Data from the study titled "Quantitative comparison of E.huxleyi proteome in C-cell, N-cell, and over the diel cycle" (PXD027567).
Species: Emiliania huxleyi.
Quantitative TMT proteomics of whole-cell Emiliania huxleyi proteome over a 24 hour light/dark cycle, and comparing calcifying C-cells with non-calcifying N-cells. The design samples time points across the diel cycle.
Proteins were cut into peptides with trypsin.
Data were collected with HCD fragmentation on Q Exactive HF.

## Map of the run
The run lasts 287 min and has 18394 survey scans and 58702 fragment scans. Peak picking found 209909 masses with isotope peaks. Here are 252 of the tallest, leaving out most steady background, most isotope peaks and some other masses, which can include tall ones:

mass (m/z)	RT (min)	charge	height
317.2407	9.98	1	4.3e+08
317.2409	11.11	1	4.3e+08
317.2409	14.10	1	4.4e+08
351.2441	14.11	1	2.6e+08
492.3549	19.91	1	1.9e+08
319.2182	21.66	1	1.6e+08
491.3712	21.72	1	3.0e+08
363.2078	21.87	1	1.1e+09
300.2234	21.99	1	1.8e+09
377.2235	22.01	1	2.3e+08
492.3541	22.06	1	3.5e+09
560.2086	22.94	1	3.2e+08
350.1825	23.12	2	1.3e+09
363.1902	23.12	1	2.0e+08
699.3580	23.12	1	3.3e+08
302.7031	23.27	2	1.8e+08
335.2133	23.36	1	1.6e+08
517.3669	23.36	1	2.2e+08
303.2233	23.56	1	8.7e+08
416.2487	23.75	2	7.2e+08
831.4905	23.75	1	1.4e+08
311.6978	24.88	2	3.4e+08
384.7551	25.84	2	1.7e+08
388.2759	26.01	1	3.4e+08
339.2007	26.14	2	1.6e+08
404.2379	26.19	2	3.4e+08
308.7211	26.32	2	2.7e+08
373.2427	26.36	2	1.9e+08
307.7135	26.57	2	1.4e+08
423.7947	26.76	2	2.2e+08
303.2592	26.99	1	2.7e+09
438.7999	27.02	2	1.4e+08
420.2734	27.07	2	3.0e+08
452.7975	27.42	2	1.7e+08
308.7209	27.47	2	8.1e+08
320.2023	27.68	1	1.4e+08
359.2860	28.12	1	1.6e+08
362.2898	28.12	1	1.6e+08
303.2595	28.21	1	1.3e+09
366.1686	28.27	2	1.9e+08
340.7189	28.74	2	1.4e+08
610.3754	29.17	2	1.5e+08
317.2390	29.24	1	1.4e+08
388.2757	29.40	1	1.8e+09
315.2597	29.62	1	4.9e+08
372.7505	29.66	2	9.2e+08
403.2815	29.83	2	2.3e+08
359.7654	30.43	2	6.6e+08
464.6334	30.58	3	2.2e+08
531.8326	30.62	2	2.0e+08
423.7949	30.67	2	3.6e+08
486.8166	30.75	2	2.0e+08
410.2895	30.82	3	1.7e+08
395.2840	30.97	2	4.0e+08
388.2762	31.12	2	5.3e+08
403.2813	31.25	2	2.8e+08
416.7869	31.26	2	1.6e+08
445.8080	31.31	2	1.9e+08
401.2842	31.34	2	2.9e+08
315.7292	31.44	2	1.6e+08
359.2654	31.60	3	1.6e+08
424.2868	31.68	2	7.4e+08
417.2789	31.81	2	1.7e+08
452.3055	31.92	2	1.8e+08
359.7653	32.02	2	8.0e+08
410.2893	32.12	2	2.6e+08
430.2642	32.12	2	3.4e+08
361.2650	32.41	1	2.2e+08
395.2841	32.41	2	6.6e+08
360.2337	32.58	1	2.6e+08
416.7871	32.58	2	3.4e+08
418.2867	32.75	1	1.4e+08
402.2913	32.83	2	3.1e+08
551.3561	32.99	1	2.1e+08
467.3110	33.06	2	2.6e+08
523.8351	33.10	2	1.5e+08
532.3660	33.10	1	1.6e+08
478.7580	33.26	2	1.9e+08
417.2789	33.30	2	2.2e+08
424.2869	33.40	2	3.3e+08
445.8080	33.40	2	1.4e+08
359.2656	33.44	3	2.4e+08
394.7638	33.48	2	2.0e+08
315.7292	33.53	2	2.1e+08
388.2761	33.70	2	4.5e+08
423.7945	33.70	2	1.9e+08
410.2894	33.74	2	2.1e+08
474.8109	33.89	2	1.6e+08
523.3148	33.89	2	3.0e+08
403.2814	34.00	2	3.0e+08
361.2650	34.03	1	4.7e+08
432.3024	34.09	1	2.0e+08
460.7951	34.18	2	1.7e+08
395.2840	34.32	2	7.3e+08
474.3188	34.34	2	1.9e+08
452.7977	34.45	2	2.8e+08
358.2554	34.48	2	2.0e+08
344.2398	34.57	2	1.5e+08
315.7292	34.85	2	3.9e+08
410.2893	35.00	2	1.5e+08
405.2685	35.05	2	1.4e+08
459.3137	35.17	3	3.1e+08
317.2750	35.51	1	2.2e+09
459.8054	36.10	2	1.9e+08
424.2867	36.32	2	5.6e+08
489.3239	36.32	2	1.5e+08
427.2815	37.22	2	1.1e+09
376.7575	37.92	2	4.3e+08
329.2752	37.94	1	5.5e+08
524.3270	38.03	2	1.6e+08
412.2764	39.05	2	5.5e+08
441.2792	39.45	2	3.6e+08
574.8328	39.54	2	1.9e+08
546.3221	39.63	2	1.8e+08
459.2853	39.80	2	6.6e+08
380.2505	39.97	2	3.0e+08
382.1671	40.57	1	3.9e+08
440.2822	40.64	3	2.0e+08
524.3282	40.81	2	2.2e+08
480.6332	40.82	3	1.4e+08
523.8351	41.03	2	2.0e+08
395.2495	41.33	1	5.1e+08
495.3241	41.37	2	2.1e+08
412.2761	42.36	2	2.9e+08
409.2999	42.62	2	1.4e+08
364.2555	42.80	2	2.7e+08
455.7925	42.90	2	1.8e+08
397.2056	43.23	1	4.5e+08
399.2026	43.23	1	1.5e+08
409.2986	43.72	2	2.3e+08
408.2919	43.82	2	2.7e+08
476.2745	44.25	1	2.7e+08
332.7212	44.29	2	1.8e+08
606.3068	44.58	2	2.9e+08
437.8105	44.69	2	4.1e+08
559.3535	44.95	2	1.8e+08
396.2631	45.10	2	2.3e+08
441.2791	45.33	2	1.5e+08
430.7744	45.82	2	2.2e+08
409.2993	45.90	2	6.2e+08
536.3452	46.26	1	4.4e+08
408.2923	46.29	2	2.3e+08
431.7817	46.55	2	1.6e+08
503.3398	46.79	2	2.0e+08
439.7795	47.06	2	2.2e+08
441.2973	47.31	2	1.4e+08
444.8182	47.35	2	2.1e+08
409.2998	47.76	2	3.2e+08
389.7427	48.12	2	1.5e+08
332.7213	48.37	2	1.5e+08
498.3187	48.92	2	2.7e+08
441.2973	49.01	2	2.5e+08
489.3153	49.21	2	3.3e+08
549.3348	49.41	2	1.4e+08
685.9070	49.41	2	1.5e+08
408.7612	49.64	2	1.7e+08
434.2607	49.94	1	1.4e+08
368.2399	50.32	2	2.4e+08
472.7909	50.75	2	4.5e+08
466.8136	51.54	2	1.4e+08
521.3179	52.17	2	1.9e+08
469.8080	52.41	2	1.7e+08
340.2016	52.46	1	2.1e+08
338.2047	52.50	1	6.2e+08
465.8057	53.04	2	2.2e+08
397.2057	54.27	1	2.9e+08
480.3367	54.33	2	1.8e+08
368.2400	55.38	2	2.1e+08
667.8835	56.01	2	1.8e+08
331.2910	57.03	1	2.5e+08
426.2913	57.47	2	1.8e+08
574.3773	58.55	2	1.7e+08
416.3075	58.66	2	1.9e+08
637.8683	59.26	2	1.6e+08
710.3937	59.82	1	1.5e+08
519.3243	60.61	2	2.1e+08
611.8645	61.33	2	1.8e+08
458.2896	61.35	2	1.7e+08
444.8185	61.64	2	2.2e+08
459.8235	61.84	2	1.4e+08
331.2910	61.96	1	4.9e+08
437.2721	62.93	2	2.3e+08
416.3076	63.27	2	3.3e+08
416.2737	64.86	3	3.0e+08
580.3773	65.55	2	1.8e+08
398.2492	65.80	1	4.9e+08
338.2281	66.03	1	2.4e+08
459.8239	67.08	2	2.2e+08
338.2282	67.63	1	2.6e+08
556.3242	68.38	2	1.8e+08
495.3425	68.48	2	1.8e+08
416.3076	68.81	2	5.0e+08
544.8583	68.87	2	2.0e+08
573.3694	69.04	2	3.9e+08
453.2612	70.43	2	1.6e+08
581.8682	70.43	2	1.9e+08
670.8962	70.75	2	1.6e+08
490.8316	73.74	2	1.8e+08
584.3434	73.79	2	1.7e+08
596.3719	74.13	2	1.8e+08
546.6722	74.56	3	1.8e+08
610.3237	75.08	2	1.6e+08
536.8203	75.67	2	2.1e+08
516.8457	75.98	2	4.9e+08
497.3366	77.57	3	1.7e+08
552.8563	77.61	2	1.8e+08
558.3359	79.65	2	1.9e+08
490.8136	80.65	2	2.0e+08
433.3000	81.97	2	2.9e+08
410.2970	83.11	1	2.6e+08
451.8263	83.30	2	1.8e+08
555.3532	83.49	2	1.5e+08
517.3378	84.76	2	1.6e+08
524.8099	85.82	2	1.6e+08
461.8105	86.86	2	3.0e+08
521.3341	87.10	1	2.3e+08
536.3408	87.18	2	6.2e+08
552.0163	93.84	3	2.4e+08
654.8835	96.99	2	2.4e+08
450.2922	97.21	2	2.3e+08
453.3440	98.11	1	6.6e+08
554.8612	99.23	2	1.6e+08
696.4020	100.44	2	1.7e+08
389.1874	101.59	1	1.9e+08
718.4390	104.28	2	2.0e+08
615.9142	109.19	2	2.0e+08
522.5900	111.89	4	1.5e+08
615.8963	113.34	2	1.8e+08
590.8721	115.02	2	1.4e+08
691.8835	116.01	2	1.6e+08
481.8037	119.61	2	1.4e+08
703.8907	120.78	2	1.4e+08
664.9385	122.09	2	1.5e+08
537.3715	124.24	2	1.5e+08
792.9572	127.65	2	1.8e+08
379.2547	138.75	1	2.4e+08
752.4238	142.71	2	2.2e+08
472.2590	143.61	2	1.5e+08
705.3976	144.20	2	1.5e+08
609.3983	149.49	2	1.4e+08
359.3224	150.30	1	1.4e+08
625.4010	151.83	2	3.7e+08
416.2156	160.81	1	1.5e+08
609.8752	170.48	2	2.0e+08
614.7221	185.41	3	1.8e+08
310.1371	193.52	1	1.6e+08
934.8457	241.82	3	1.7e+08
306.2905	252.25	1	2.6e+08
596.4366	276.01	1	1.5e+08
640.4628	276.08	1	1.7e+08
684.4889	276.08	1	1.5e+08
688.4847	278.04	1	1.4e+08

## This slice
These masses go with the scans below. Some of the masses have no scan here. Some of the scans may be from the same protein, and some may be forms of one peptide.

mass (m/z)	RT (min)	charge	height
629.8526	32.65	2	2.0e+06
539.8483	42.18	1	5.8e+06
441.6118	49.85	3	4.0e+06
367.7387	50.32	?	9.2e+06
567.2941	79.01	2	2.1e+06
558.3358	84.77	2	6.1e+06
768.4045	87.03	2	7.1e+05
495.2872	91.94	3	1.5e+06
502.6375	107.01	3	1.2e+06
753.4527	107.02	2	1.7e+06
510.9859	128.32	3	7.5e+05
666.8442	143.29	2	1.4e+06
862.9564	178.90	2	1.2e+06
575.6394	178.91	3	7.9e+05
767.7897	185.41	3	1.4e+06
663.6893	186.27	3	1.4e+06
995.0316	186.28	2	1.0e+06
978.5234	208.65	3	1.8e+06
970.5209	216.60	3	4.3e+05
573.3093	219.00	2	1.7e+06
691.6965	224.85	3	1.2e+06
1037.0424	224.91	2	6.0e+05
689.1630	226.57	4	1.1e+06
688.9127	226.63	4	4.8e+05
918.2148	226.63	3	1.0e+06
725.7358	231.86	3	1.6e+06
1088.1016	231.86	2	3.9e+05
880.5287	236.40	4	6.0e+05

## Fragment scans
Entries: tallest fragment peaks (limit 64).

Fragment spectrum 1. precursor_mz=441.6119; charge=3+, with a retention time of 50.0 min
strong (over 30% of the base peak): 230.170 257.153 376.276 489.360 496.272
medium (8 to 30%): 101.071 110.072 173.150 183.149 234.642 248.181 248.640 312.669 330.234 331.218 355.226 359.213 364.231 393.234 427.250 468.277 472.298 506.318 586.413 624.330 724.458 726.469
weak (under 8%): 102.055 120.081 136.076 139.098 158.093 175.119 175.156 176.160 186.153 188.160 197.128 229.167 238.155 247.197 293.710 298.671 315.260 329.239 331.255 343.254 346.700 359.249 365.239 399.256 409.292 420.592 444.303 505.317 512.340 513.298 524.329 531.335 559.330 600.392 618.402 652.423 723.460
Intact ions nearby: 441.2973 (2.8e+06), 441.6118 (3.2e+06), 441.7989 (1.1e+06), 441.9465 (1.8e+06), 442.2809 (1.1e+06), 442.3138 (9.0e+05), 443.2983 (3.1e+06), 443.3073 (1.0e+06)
Match: (tmt)-EHQLPIK(tmt), 0.95
Ions assigned:
m/z 230.17: whole tag
m/z 376.28: y1
m/z 489.36: y2
m/z 496.27: b2
m/z 359.21: b1
m/z 312.67: b3^2+
m/z 586.41: y3
m/z 101.07: imm. Q
m/z 110.07: imm. H
m/z 468.28: a2
m/z 248.64: b2^2+
m/z 624.33: b3
m/z 331.22: a1
m/z 293.71: y3^2+
m/z 359.25: y1-NH3
m/z 102.06: imm. E

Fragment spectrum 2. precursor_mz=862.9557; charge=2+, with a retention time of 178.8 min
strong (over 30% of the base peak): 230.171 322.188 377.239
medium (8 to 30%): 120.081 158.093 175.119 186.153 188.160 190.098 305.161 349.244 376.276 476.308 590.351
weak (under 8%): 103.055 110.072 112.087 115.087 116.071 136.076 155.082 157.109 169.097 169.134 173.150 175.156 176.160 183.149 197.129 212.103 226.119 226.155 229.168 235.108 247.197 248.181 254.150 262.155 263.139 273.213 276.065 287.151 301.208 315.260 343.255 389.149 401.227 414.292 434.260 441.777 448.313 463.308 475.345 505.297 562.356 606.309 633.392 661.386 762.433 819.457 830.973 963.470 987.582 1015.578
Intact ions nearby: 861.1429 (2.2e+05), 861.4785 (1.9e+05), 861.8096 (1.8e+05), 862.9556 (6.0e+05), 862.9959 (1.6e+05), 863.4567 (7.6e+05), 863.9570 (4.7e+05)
Match: (tmt)-FVNATGPVLC(cam)DFR, 0.99
Ions assigned:
m/z 230.17: whole tag
m/z 322.19: y2
m/z 377.24: b1
m/z 175.12: y1
m/z 349.24: a1
m/z 120.08: imm. F
m/z 590.35: b3
m/z 476.31: b2
m/z 158.09: y1-NH3
m/z 305.16: y2-NH3
m/z 661.39: b4
m/z 169.13: internal-PV-CO
m/z 448.31: a2
m/z 819.46: b6
m/z 633.39: a4
m/z 155.08: internal-GP
m/z 762.43: b5
m/z 197.13: internal-PV
m/z 963.47: y8
m/z 1015.58: b8
m/z 276.07: internal-C(cam)D
m/z 562.36: a3
m/z 112.09: imm. R-NH3
m/z 157.11: y1-H2O
m/z 389.15: internal-LC(cam)D
m/z 254.15: internal-GPV
m/z 987.58: a8

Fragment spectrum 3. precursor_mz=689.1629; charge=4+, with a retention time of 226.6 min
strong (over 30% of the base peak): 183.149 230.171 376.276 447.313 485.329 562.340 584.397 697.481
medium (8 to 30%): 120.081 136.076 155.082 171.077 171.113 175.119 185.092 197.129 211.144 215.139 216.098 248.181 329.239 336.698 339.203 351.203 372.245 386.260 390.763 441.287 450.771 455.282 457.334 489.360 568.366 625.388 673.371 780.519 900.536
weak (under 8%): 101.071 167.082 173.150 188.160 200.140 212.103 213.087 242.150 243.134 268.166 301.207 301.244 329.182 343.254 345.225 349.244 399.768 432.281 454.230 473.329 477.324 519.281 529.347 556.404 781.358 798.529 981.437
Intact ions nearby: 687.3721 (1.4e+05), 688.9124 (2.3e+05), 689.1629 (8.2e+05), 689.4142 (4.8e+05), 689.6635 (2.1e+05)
Match: (tmt)-VGVVLTTSGPGLTNIITPLQDAK(tmt) isolated at M+1, 0.90
Ions assigned:
m/z 584.40: b4
m/z 376.28: y1
m/z 447.31: y2
m/z 230.17: whole tag
m/z 485.33: b3
m/z 183.15: internal-PL-CO
m/z 562.34: y3
m/z 697.48: b5
m/z 211.14: internal-PL
m/z 386.26: b2
m/z 155.08: internal-GP
m/z 336.70: y4-H2O^2+
m/z 900.54: y6
m/z 216.10: internal-TN
m/z 215.14: internal-LT
m/z 457.33: a3
m/z 197.13: internal-LT-H2O
m/z 450.77: y6^2+
m/z 329.24: b1
m/z 339.20: internal-PLQ
m/z 780.52: b6-H2O
m/z 673.37: y4-NH3
m/z 171.11: internal-GL
m/z 212.10: internal-GPG
m/z 268.17: internal-PGL
m/z 798.53: b6
m/z 556.40: a4
m/z 329.18: internal-LTN
m/z 301.24: a1
m/z 454.23: internal-PLQD
m/z 242.15: internal-LQ
m/z 101.07: imm. Q

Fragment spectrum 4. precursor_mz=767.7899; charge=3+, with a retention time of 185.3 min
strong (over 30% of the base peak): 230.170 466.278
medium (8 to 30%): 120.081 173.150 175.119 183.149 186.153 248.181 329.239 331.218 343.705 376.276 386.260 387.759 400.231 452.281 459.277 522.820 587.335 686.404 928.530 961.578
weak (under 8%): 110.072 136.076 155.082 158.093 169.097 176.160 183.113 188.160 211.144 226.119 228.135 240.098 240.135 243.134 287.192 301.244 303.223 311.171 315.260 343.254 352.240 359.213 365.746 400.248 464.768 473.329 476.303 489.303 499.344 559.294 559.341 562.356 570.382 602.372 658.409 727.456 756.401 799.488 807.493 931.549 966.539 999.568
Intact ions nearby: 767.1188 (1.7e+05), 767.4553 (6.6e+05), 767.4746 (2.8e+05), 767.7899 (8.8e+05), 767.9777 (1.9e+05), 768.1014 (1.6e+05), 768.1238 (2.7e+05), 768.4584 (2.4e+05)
Match: (tmt)-TQQVIEALNLGFK(tmt)PQR isolated at M+1, 0.99
Ions assigned:
m/z 230.17: whole tag
m/z 587.34: b3
m/z 686.40: b4
m/z 175.12: y1
m/z 400.23: y3
m/z 120.08: imm. F
m/z 961.58: y6
m/z 928.53: b6
m/z 459.28: b2
m/z 331.22: b1
m/z 999.57: b7
m/z 799.49: b5
m/z 158.09: y1-NH3
m/z 303.22: a1
m/z 658.41: a4
m/z 559.34: a3
m/z 562.36: internal-GFK(tmt)

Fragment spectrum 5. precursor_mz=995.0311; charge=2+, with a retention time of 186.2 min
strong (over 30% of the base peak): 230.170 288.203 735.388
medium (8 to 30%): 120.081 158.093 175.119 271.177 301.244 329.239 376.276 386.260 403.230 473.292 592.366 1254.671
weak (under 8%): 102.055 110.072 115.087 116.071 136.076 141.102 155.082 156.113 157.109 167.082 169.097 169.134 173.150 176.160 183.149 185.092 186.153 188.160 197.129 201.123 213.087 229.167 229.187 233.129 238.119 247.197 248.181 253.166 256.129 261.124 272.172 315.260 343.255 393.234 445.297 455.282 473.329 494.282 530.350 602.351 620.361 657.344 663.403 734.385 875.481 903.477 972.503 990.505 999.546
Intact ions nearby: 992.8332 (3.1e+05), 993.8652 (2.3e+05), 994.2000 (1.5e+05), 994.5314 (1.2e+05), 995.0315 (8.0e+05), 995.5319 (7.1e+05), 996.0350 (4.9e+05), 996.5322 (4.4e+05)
Match: (tmt)-VGSFDPASPVLTADDLR, 0.99
Ions assigned:
m/z 230.17: whole tag
m/z 288.20: y2
m/z 735.39: b5
m/z 175.12: y1
m/z 301.24: a1
m/z 329.24: b1
m/z 386.26: b2
m/z 1254.67: y12
m/z 473.29: b3
m/z 403.23: y3
m/z 120.08: imm. F
m/z 592.37: a4
m/z 158.09: y1-NH3
m/z 271.18: y2-NH3
m/z 445.30: a3
m/z 620.36: b4
m/z 197.13: internal-PV
m/z 169.13: internal-PV-CO
m/z 256.13: internal-PAS
m/z 972.50: b8-H2O
m/z 238.12: internal-PAS-H2O
m/z 903.48: b7
m/z 999.55: y9
m/z 455.28: b3-H2O
m/z 213.09: internal-DP
m/z 169.10: internal-PA
m/z 157.11: y1-H2O
m/z 167.08: internal-SP-H2O
m/z 141.10: internal-PA-CO
m/z 185.09: internal-SP
m/z 875.48: a7
m/z 602.35: b4-H2O
m/z 990.51: b8

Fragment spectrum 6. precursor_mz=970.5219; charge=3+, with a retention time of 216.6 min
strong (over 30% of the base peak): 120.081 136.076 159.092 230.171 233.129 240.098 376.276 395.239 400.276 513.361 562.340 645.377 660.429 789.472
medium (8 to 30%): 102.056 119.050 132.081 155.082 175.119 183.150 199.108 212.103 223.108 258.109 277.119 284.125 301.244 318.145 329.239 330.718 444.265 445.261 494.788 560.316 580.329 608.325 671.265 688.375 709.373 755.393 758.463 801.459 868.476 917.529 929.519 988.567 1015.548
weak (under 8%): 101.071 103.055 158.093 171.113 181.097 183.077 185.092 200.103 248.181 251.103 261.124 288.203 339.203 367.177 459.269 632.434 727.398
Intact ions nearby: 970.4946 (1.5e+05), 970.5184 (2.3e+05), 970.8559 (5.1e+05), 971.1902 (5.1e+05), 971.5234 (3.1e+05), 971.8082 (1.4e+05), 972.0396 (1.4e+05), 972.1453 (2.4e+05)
Match: (tmt)-VALFEQASSYAPYGGPIQIQSNALR, 0.99
Ions assigned:
m/z 513.36: b3
m/z 136.08: imm. Y
m/z 120.08: imm. F
m/z 230.17: whole tag
m/z 660.43: b4
m/z 400.28: b2
m/z 233.13: internal-PY-CO
m/z 789.47: b5
m/z 240.10: internal-EQ-H2O
m/z 175.12: y1
m/z 155.08: internal-GP
m/z 277.12: internal-FE
m/z 917.53: b6
m/z 560.32: y5
m/z 329.24: b1
m/z 688.38: y6
m/z 212.10: internal-GGP
m/z 929.52: y8
m/z 801.46: y7
m/z 102.06: imm. E
m/z 301.24: a1
m/z 223.11: internal-SY-CO
m/z 258.11: internal-EQ
m/z 988.57: b7
m/z 318.15: internal-PYG
m/z 158.09: y1-NH3
m/z 632.43: a4
m/z 101.07: imm. Q
m/z 288.20: y2
m/z 200.10: internal-QA
m/z 251.10: internal-SY
m/z 261.12: internal-PY
m/z 339.20: internal-PIQ

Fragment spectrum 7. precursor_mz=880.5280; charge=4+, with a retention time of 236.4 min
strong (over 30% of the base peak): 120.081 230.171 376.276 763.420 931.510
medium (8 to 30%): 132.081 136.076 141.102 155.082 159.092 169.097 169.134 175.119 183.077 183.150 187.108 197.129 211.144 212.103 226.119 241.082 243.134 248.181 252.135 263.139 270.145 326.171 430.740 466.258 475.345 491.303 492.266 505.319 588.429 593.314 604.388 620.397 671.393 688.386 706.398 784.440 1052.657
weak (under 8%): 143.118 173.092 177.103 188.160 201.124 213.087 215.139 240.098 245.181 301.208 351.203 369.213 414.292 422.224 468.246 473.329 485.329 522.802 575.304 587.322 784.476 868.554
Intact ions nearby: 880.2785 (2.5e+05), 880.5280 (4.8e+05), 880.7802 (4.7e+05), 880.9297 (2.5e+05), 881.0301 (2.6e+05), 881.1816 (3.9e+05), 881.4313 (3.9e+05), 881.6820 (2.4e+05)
Match: (tmt)-FDTIGPALEAGLPATVVVDRPVIQQILVK(tmt) isolated at M+1, 0.90
Ions assigned:
m/z 376.28: y1
m/z 230.17: whole tag
m/z 931.51: b7
m/z 120.08: imm. F
m/z 763.42: b5
m/z 475.35: y2
m/z 252.14: internal-PAT-H2O
m/z 588.43: y3
m/z 706.40: b4
m/z 226.12: internal-GPA
m/z 593.31: b3
m/z 492.27: b2
m/z 1052.66: y17^2+
m/z 688.39: b4-H2O
m/z 270.15: internal-PAT
m/z 575.30: b3-H2O
m/z 868.55: y13^2+
m/z 369.21: internal-TIGP

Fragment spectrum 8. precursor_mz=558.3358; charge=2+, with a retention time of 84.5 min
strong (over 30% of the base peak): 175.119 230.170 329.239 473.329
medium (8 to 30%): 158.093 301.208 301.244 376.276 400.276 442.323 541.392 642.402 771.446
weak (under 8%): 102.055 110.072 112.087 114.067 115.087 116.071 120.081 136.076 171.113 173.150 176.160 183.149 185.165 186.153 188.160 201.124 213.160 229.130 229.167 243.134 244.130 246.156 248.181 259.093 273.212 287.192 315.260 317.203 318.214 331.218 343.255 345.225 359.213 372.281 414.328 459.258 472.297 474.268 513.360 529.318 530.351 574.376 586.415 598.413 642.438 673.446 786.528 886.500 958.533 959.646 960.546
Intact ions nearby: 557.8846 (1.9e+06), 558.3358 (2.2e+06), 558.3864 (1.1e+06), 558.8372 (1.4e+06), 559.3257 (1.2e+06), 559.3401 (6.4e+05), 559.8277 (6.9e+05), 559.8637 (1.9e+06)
Match: (tmt)-AVLEEVAR, 0.99
Ions assigned:
m/z 230.17: whole tag
m/z 175.12: y1
m/z 301.21: b1
m/z 400.28: b2
m/z 642.40: b4
m/z 158.09: y1-NH3
m/z 771.45: b5
m/z 345.23: y3
m/z 513.36: b3
m/z 273.21: a1
m/z 229.13: y2-NH3
m/z 474.27: y4
m/z 102.06: imm. E
m/z 372.28: a2
m/z 112.09: imm. R-NH3
m/z 246.16: y2

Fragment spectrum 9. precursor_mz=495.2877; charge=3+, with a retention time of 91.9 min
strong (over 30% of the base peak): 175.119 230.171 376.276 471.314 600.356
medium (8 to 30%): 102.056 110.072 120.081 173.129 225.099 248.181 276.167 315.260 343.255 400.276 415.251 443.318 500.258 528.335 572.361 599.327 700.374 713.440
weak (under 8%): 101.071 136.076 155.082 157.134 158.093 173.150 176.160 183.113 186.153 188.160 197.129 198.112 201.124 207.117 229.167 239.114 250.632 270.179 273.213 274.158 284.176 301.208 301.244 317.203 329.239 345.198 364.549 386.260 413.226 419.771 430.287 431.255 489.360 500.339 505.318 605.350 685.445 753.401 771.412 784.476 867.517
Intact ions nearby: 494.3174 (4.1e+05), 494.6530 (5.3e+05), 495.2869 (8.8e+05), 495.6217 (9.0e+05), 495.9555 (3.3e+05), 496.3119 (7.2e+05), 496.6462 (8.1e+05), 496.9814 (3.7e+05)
Match: (tmt)-LGAELATVSHTR, 0.99
Ions assigned:
m/z 230.17: whole tag
m/z 600.36: b4
m/z 471.31: b3
m/z 175.12: y1
m/z 500.26: y4
m/z 110.07: imm. H
m/z 400.28: b2
m/z 572.36: a4
m/z 713.44: b5
m/z 343.26: b1
m/z 225.10: internal-SH
m/z 173.13: internal-TV-CO
m/z 599.33: y5
m/z 443.32: a3
m/z 102.06: imm. E
m/z 700.37: y6
m/z 276.17: y2
m/z 315.26: a1
m/z 413.23: y3
m/z 158.09: y1-NH3
m/z 784.48: b6
m/z 183.11: internal-TV-H2O
m/z 239.11: internal-HT
m/z 207.12: y3^2+
m/z 201.12: internal-TV
m/z 198.11: y3-H2O^2+
m/z 771.41: y7
m/z 250.63: y4^2+
m/z 867.52: b7-H2O
m/z 685.45: a5
m/z 753.40: y7-H2O

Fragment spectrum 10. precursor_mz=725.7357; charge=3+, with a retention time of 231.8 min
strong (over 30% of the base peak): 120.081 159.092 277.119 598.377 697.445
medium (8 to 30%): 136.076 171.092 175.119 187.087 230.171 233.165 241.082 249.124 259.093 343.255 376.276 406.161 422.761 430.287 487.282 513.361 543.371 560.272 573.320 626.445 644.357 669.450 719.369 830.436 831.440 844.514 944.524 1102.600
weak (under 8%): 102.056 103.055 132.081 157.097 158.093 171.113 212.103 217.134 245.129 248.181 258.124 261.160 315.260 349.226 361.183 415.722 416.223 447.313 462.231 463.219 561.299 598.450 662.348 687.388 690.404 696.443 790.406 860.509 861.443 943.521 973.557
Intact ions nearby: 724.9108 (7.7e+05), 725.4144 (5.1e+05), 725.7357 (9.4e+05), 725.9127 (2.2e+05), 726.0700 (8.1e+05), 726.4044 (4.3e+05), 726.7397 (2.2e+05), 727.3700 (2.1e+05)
Match: (tmt)-ISPAVFEELVAAGTVTADR, 0.99
Ions assigned:
m/z 120.08: imm. F
m/z 697.45: b5
m/z 277.12: internal-FE
m/z 598.38: b4
m/z 175.12: y1
m/z 230.17: whole tag
m/z 719.37: y7
m/z 430.29: b2
m/z 259.09: internal-EE
m/z 249.12: internal-FE-CO
m/z 343.26: b1
m/z 844.51: b6
m/z 406.16: internal-FEE
m/z 241.08: internal-EE-H2O
m/z 669.45: a5
m/z 1102.60: b8
m/z 462.23: y4
m/z 861.44: y9
m/z 790.41: y8
m/z 315.26: a1
m/z 973.56: b7
m/z 102.06: imm. E
m/z 662.35: y6
m/z 361.18: y3
m/z 158.09: y1-NH3
m/z 171.11: internal-AV
m/z 561.30: y5

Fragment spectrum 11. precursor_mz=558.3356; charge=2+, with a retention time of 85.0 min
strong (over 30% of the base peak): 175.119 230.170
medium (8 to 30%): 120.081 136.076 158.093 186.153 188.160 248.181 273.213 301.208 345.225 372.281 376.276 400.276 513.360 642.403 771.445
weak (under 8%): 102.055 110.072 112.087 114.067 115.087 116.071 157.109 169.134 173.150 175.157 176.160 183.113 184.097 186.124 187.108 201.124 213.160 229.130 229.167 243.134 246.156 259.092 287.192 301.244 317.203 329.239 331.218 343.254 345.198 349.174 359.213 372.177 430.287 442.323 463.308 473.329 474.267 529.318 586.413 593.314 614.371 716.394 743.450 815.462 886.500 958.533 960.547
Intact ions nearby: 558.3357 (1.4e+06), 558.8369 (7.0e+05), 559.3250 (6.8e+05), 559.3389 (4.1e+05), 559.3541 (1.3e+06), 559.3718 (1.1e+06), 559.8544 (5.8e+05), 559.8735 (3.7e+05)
The same precursor as scan 8. Recurring here: scan 8's b2, b3, b4, b5, y1, y2, y3 and y4.
Match: (tmt)-AVLEEVAR, 0.99
Ions assigned:
m/z 230.17: whole tag
m/z 175.12: y1
m/z 400.28: b2
m/z 301.21: b1
m/z 158.09: y1-NH3
m/z 642.40: b4
m/z 771.45: b5
m/z 273.21: a1
m/z 513.36: b3
m/z 345.23: y3
m/z 372.28: a2
m/z 229.13: y2-NH3
m/z 474.27: y4
m/z 112.09: imm. R-NH3
m/z 246.16: y2
m/z 102.06: imm. E
m/z 815.46: y7
m/z 157.11: y1-H2O
m/z 372.18: internal-LEE
m/z 716.39: y6
m/z 743.45: a5

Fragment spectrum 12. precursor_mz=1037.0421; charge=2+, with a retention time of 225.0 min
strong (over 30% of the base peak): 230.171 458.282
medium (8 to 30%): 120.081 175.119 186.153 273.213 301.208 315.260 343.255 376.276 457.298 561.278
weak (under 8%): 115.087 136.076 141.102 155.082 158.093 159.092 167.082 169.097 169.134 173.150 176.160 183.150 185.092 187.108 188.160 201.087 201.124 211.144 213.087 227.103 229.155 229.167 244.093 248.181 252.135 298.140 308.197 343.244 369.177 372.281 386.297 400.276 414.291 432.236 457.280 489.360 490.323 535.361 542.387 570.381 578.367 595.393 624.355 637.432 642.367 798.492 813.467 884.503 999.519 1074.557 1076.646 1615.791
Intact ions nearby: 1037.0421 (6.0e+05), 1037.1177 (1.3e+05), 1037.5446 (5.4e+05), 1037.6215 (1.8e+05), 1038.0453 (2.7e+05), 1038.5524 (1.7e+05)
Match: (tmt)-LDPSLEDIIATDEWAR, 0.95
Ions assigned:
m/z 230.17: whole tag
m/z 458.28: b2
m/z 343.26: b1
m/z 175.12: y1
m/z 315.26: a1
m/z 561.28: y4
m/z 159.09: imm. W
m/z 432.24: y3
m/z 999.52: b7
m/z 158.09: y1-NH3
m/z 624.36: b4-H2O
m/z 642.37: b4
m/z 1074.56: y9
m/z 1615.79: y14

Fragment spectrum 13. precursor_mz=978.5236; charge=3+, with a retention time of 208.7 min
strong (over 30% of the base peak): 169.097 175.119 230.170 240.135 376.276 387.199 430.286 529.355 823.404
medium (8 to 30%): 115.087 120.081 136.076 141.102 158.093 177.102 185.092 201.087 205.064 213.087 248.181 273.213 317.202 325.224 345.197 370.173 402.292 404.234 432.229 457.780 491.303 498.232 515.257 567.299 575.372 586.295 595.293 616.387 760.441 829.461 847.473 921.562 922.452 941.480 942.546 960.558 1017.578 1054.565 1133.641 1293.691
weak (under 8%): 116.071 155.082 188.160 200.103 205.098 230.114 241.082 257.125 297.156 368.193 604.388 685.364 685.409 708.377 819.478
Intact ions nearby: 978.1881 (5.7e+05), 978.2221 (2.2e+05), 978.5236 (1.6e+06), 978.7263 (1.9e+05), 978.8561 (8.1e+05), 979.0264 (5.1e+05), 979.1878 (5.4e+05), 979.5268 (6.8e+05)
Match: (tmt)-SIVSSGSLGTM(ox)GFGLPAAIGAQVAQPDR isolated at M+1, 0.99
Ions assigned:
m/z 175.12: y1
m/z 230.17: whole tag
m/z 387.20: y3
m/z 169.10: internal-PA
m/z 240.14: internal-PAA
m/z 529.36: b3
m/z 430.29: b2
m/z 941.48: y9
m/z 317.20: b1
m/z 120.08: imm. F
m/z 141.10: internal-PA-CO
m/z 847.47: b7
m/z 616.39: b4
m/z 586.30: y5
m/z 213.09: internal-PD
m/z 829.46: b7-H2O
m/z 960.56: b8
m/z 942.55: b8-H2O
m/z 515.26: y4
m/z 370.17: y3-NH3
m/z 760.44: b6
m/z 1017.58: b9
m/z 158.09: y1-NH3
m/z 205.06: internal-M(ox)G
m/z 185.09: internal-PD-CO
m/z 498.23: y4-NH3
m/z 402.29: a2
m/z 1293.69: y13
m/z 1054.57: y10
m/z 177.10: internal-GF-CO
m/z 685.36: y6
m/z 257.13: internal-GAQ
m/z 685.41: b5-H2O
m/z 205.10: internal-GF
m/z 200.10: internal-AQ
m/z 819.48: a7
m/z 297.16: internal-AQP

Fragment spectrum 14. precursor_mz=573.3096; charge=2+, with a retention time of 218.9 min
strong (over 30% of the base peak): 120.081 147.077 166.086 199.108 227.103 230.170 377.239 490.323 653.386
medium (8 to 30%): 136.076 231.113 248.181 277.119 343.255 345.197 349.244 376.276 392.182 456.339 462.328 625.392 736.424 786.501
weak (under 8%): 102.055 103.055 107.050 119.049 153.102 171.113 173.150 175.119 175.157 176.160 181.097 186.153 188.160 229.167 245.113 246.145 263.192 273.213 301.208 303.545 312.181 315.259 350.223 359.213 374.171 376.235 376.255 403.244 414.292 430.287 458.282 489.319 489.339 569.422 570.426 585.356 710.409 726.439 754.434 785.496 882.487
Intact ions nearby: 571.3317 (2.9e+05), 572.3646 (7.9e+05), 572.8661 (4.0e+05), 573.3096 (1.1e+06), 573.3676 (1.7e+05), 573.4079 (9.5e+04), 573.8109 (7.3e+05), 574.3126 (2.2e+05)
Match: (tmt)-FLYTPEF, 0.90
Ions assigned:
m/z 120.08: imm. F
m/z 230.17: whole tag
m/z 199.11: internal-TP
m/z 490.32: b2
m/z 227.10: internal-PE
m/z 377.24: b1
m/z 166.09: y1
m/z 653.39: b3
m/z 277.12: y2-H2O
m/z 136.08: imm. Y
m/z 349.24: a1
m/z 625.39: a3
m/z 462.33: a2
m/z 736.42: b4-H2O
m/z 392.18: y3
m/z 754.43: b4
m/z 374.17: y3-H2O
m/z 726.44: a4
m/z 102.06: imm. E
m/z 181.10: internal-TP-H2O
m/z 171.11: internal-TP-CO

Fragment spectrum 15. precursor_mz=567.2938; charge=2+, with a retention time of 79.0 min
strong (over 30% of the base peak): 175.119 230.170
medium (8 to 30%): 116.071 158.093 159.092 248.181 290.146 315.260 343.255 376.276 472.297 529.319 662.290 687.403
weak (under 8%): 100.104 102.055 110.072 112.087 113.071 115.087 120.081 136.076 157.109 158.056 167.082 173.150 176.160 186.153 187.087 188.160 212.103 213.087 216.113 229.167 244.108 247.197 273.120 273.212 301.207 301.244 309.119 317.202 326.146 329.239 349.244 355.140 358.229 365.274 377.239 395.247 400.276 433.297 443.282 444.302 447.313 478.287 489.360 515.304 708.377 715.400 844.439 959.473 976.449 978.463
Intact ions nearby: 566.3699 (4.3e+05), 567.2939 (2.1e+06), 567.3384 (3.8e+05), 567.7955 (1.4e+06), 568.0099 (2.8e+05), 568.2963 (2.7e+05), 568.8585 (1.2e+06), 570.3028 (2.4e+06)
Match: (tmt)-IEGWEDR, 0.85
Ions assigned:
m/z 230.17: whole tag
m/z 175.12: y1
m/z 290.15: y2
m/z 158.09: y1-NH3
m/z 529.32: b3
m/z 343.26: b1
m/z 315.26: a1
m/z 159.09: imm. W
m/z 472.30: b2
m/z 662.29: y5
m/z 687.40: a4
m/z 112.09: imm. R-NH3
m/z 273.12: y2-NH3
m/z 715.40: b4
m/z 844.44: b5
m/z 444.30: a2
m/z 102.06: imm. E
m/z 959.47: b6
m/z 157.11: y1-H2O

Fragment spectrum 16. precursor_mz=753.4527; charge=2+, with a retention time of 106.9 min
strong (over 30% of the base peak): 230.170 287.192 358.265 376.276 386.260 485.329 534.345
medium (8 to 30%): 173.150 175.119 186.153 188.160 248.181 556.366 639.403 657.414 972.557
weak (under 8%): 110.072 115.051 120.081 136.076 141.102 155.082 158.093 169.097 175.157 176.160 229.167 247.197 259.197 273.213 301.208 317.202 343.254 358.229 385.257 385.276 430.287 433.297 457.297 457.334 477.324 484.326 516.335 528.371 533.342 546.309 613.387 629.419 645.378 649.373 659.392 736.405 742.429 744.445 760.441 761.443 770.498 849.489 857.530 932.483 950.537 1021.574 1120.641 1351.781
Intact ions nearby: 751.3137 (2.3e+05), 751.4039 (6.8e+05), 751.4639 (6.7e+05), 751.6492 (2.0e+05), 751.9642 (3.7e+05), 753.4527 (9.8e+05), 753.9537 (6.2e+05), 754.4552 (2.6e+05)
Match: (tmt)-GVVATLSDGTK(tmt), 0.99
Ions assigned:
m/z 230.17: whole tag
m/z 386.26: b2
m/z 534.35: y3
m/z 287.19: b1
m/z 358.27: a2
m/z 376.28: y1
m/z 485.33: b3
m/z 556.37: b4
m/z 657.41: b5
m/z 972.56: b8
m/z 639.40: b5-H2O
m/z 457.33: a3
m/z 259.20: a1
m/z 1021.57: y8
m/z 736.41: y5
m/z 950.54: y7
m/z 649.37: y4
m/z 849.49: y6
m/z 477.32: y2
m/z 629.42: a5
m/z 770.50: b6
m/z 528.37: a4
m/z 744.45: parent-H2O^2+
m/z 516.34: y3-H2O
m/z 857.53: b7
m/z 1120.64: y9

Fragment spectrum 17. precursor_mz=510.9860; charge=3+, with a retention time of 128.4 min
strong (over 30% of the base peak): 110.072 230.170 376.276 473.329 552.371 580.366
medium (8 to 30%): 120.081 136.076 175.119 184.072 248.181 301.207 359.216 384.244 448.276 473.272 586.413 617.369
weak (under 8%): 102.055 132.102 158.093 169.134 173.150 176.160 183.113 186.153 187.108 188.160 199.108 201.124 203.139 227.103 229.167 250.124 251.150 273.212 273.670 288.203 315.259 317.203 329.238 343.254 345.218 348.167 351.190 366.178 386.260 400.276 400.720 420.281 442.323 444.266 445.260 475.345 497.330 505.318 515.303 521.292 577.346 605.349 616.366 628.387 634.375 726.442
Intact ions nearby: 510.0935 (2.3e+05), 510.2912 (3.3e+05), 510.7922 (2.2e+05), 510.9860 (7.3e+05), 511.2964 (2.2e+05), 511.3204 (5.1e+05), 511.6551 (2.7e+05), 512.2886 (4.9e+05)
Match: (tmt)-PGPVHLDLPK(tmt), 0.99
Ions assigned:
m/z 230.17: whole tag
m/z 110.07: imm. H
m/z 580.37: b4
m/z 376.28: y1
m/z 473.33: y2
m/z 552.37: a4
m/z 359.22: b5^2+
m/z 384.24: b2
m/z 473.27: b7^2+
m/z 586.41: y3
m/z 366.18: internal-HLD
m/z 251.15: internal-HL

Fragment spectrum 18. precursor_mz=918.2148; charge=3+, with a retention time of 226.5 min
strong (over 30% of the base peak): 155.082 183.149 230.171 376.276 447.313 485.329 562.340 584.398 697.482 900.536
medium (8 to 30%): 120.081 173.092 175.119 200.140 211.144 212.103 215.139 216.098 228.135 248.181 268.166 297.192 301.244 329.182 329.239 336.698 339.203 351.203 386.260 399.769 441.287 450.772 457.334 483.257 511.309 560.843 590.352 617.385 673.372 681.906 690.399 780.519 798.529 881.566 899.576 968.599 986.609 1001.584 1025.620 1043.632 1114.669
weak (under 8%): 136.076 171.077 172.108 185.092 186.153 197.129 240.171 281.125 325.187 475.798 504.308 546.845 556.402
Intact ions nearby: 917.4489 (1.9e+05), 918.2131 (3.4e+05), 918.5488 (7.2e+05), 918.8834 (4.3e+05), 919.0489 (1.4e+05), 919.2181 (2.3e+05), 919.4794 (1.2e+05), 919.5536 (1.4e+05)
Match: (tmt)-VGVVLTTSGPGLTNIITPLQDAK(tmt), 0.99
Ions assigned:
m/z 447.31: y2
m/z 230.17: whole tag
m/z 584.40: b4
m/z 376.28: y1
m/z 485.33: b3
m/z 697.48: b5
m/z 900.54: y6
m/z 183.15: internal-PL-CO
m/z 155.08: internal-GP
m/z 562.34: y3
m/z 798.53: b6
m/z 386.26: b2
m/z 329.24: b1
m/z 216.10: internal-TN
m/z 690.40: y4
m/z 1001.58: y7
m/z 457.33: a3
m/z 1025.62: b9-H2O
m/z 301.24: a1
m/z 211.14: internal-PL
m/z 968.60: b8-H2O
m/z 200.14: internal-NI-CO
m/z 215.14: internal-LT
m/z 212.10: internal-GPG
m/z 881.57: b7-H2O
m/z 1043.63: b9
m/z 268.17: internal-PGL
m/z 450.77: y6^2+
m/z 329.18: internal-LTN
m/z 336.70: y4-H2O^2+
m/z 780.52: b6-H2O
m/z 228.14: internal-NI
m/z 986.61: b8
m/z 673.37: y4-NH3
m/z 339.20: internal-PLQ
m/z 899.58: b7
m/z 1114.67: y8
m/z 483.26: internal-PGLTN
m/z 325.19: internal-GPGL
m/z 197.13: internal-LT-H2O
m/z 556.40: a4

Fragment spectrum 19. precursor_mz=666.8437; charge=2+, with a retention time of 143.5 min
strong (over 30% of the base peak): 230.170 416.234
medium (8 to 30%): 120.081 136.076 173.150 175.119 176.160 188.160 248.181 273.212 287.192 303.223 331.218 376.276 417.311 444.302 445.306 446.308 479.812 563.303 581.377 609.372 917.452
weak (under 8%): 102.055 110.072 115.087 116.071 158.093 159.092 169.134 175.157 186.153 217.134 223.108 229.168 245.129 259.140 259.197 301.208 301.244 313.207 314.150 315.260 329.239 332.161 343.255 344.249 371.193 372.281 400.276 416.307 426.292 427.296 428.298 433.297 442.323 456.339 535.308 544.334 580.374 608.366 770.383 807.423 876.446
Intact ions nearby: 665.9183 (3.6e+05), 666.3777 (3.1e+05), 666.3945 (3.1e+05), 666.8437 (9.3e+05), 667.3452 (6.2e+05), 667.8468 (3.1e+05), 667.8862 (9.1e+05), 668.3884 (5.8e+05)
Match: (tmt)-ADFPFSYTR, 0.99
Ions assigned:
m/z 230.17: whole tag
m/z 416.23: b2
m/z 175.12: y1
m/z 136.08: imm. Y
m/z 563.30: b3
m/z 917.45: y7
m/z 273.21: a1
m/z 120.08: imm. F
m/z 301.21: b1
m/z 158.09: y1-NH3
m/z 314.15: internal-PFS-H2O
m/z 259.14: y2-NH3
m/z 535.31: a3
m/z 876.45: b6-H2O
m/z 332.16: internal-PFS
m/z 770.38: y6
m/z 807.42: b5

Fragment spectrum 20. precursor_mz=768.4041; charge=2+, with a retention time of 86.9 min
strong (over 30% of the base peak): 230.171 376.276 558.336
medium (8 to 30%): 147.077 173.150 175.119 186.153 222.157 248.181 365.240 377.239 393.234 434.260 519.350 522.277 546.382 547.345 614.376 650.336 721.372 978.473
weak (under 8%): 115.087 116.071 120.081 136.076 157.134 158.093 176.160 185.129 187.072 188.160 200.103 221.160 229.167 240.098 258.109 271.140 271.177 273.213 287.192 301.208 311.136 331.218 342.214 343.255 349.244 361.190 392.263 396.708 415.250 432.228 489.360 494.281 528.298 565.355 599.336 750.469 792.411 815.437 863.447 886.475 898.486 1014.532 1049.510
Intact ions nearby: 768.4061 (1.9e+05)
Match: (tmt)-YEQAAADAQALR, 0.99
Ions assigned:
m/z 230.17: whole tag
m/z 558.34: y5
m/z 175.12: y1
m/z 393.23: b1
m/z 522.28: b2
m/z 650.34: b3
m/z 978.47: b7
m/z 365.24: a1
m/z 721.37: b4
m/z 158.09: y1-NH3
m/z 271.14: internal-QAA
m/z 136.08: imm. Y
m/z 792.41: b5
m/z 494.28: a2
m/z 258.11: internal-AAD
m/z 271.18: y2-NH3
m/z 342.21: y3-NH3
m/z 1049.51: b8
m/z 886.48: y9
m/z 863.45: b6
m/z 815.44: y8
m/z 1014.53: y10

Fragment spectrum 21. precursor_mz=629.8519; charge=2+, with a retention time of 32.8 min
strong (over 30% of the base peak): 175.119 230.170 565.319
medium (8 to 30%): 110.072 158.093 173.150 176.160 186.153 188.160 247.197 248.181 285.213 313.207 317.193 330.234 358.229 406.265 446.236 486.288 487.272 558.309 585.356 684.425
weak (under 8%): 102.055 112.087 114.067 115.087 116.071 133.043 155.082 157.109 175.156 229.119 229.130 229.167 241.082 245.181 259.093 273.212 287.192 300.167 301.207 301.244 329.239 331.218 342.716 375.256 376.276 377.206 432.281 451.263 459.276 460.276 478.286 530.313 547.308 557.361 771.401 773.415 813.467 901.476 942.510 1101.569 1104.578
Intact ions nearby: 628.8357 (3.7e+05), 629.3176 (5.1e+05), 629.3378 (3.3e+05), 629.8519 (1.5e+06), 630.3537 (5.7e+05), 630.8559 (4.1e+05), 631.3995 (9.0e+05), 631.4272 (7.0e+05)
Match: (tmt)-QQVVEEAAR, 0.99
Ions assigned:
m/z 230.17: whole tag
m/z 175.12: y1
m/z 358.23: b1
m/z 158.09: y1-NH3
m/z 486.29: b2
m/z 585.36: b3
m/z 317.19: y3
m/z 330.23: a1
m/z 446.24: y4
m/z 684.43: b4
m/z 942.51: b6
m/z 813.47: b5
m/z 229.13: y2-NH3
m/z 557.36: a3
m/z 112.09: imm. R-NH3
m/z 300.17: y3-NH3
m/z 901.48: y8
m/z 157.11: y1-H2O
m/z 102.06: imm. E
m/z 773.42: y7

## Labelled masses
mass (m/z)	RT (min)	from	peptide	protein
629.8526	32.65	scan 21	(tmt)-QQVVEEAAR	DXPR1
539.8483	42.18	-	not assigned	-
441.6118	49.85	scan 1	(tmt)-EHQLPIK(tmt)	Acetolactate synthase catalytic subunit (R1B4B3)
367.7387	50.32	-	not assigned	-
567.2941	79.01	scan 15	(tmt)-IEGWEDR	FAD-binding domain-containing protein (R1EDY7)
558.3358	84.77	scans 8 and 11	(tmt)-AVLEEVAR	Acetolactate synthase catalytic subunit (R1B4B3)
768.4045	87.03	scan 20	(tmt)-YEQAAADAQALR	FAD-binding domain-containing protein (R1EDY7)
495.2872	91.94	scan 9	(tmt)-LGAELATVSHTR	FAD-binding domain-containing protein (R1EDY7)
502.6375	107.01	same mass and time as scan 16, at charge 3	(tmt)-GVVATLSDGTK(tmt)	FAD-binding domain-containing protein (R1EDY7)
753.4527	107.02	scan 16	(tmt)-GVVATLSDGTK(tmt)	FAD-binding domain-containing protein (R1EDY7)
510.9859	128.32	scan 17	(tmt)-PGPVHLDLPK(tmt)	Acetolactate synthase catalytic subunit (R1B4B3)
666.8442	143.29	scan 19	(tmt)-ADFPFSYTR	Acetolactate synthase catalytic subunit (R1B4B3)
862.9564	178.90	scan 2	(tmt)-FVNATGPVLC(cam)DFR	Acetolactate synthase catalytic subunit (R1B4B3)
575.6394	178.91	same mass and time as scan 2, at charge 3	(tmt)-FVNATGPVLC(cam)DFR	Acetolactate synthase catalytic subunit (R1B4B3)
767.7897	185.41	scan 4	(tmt)-TQQVIEALNLGFK(tmt)PQR isolated at M+1	Acetolactate synthase catalytic subunit (R1B4B3)
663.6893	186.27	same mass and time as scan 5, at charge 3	(tmt)-VGSFDPASPVLTADDLR	DXPR1
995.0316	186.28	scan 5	(tmt)-VGSFDPASPVLTADDLR	DXPR1
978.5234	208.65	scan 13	(tmt)-SIVSSGSLGTM(ox)GFGLPAAIGAQVAQPDR isolated at M+1	Acetolactate synthase catalytic subunit (R1B4B3)
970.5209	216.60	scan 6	(tmt)-VALFEQASSYAPYGGPIQIQSNALR	FAD-binding domain-containing protein (R1EDY7)
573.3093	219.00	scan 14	(tmt)-FLYTPEF	FAD-binding domain-containing protein (R1EDY7)
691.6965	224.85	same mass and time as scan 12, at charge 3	(tmt)-LDPSLEDIIATDEWAR	DXPR1
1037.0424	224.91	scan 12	(tmt)-LDPSLEDIIATDEWAR	DXPR1
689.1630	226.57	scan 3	(tmt)-VGVVLTTSGPGLTNIITPLQDAK(tmt) isolated at M+1	Acetolactate synthase catalytic subunit (R1B4B3)
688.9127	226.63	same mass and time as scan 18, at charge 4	(tmt)-VGVVLTTSGPGLTNIITPLQDAK(tmt)	Acetolactate synthase catalytic subunit (R1B4B3)
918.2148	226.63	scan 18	(tmt)-VGVVLTTSGPGLTNIITPLQDAK(tmt)	Acetolactate synthase catalytic subunit (R1B4B3)
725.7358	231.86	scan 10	(tmt)-ISPAVFEELVAAGTVTADR	FAD-binding domain-containing protein (R1EDY7)
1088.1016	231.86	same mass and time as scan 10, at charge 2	(tmt)-ISPAVFEELVAAGTVTADR	FAD-binding domain-containing protein (R1EDY7)
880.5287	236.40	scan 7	(tmt)-FDTIGPALEAGLPATVVVDRPVIQQILVK(tmt) isolated at M+1	FAD-binding domain-containing protein (R1EDY7)

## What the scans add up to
- Scans 1, 2, 3, 4, 8, 11, 13, 17, 18 and 19: 8 peptides of Acetolactate synthase catalytic subunit (EMIHUDRAFT_453895, R1B4B3). These scans cover residues 116-138, 202-211, 237-244, 363-371, 379-394, 421-448, 483-489 and 550-562 of its 603 residues.
- Scans 5, 12 and 21: 3 peptides of 1-deoxy-D-xylulose-5-phosphate reductoisomerase (DXPR1, R1D9B5). These scans cover residues 2-18 and 424-448 of its 456 residues.
- Scans 6, 7, 9, 10, 14, 15, 16 and 20: 8 peptides of FAD-binding domain-containing protein (EMIHUDRAFT_444553, R1EDY7). These scans cover residues 109-120, 177-201, 206-224, 251-279, 293-299, 304-314, 537-548 and 609-615 of its 615 residues.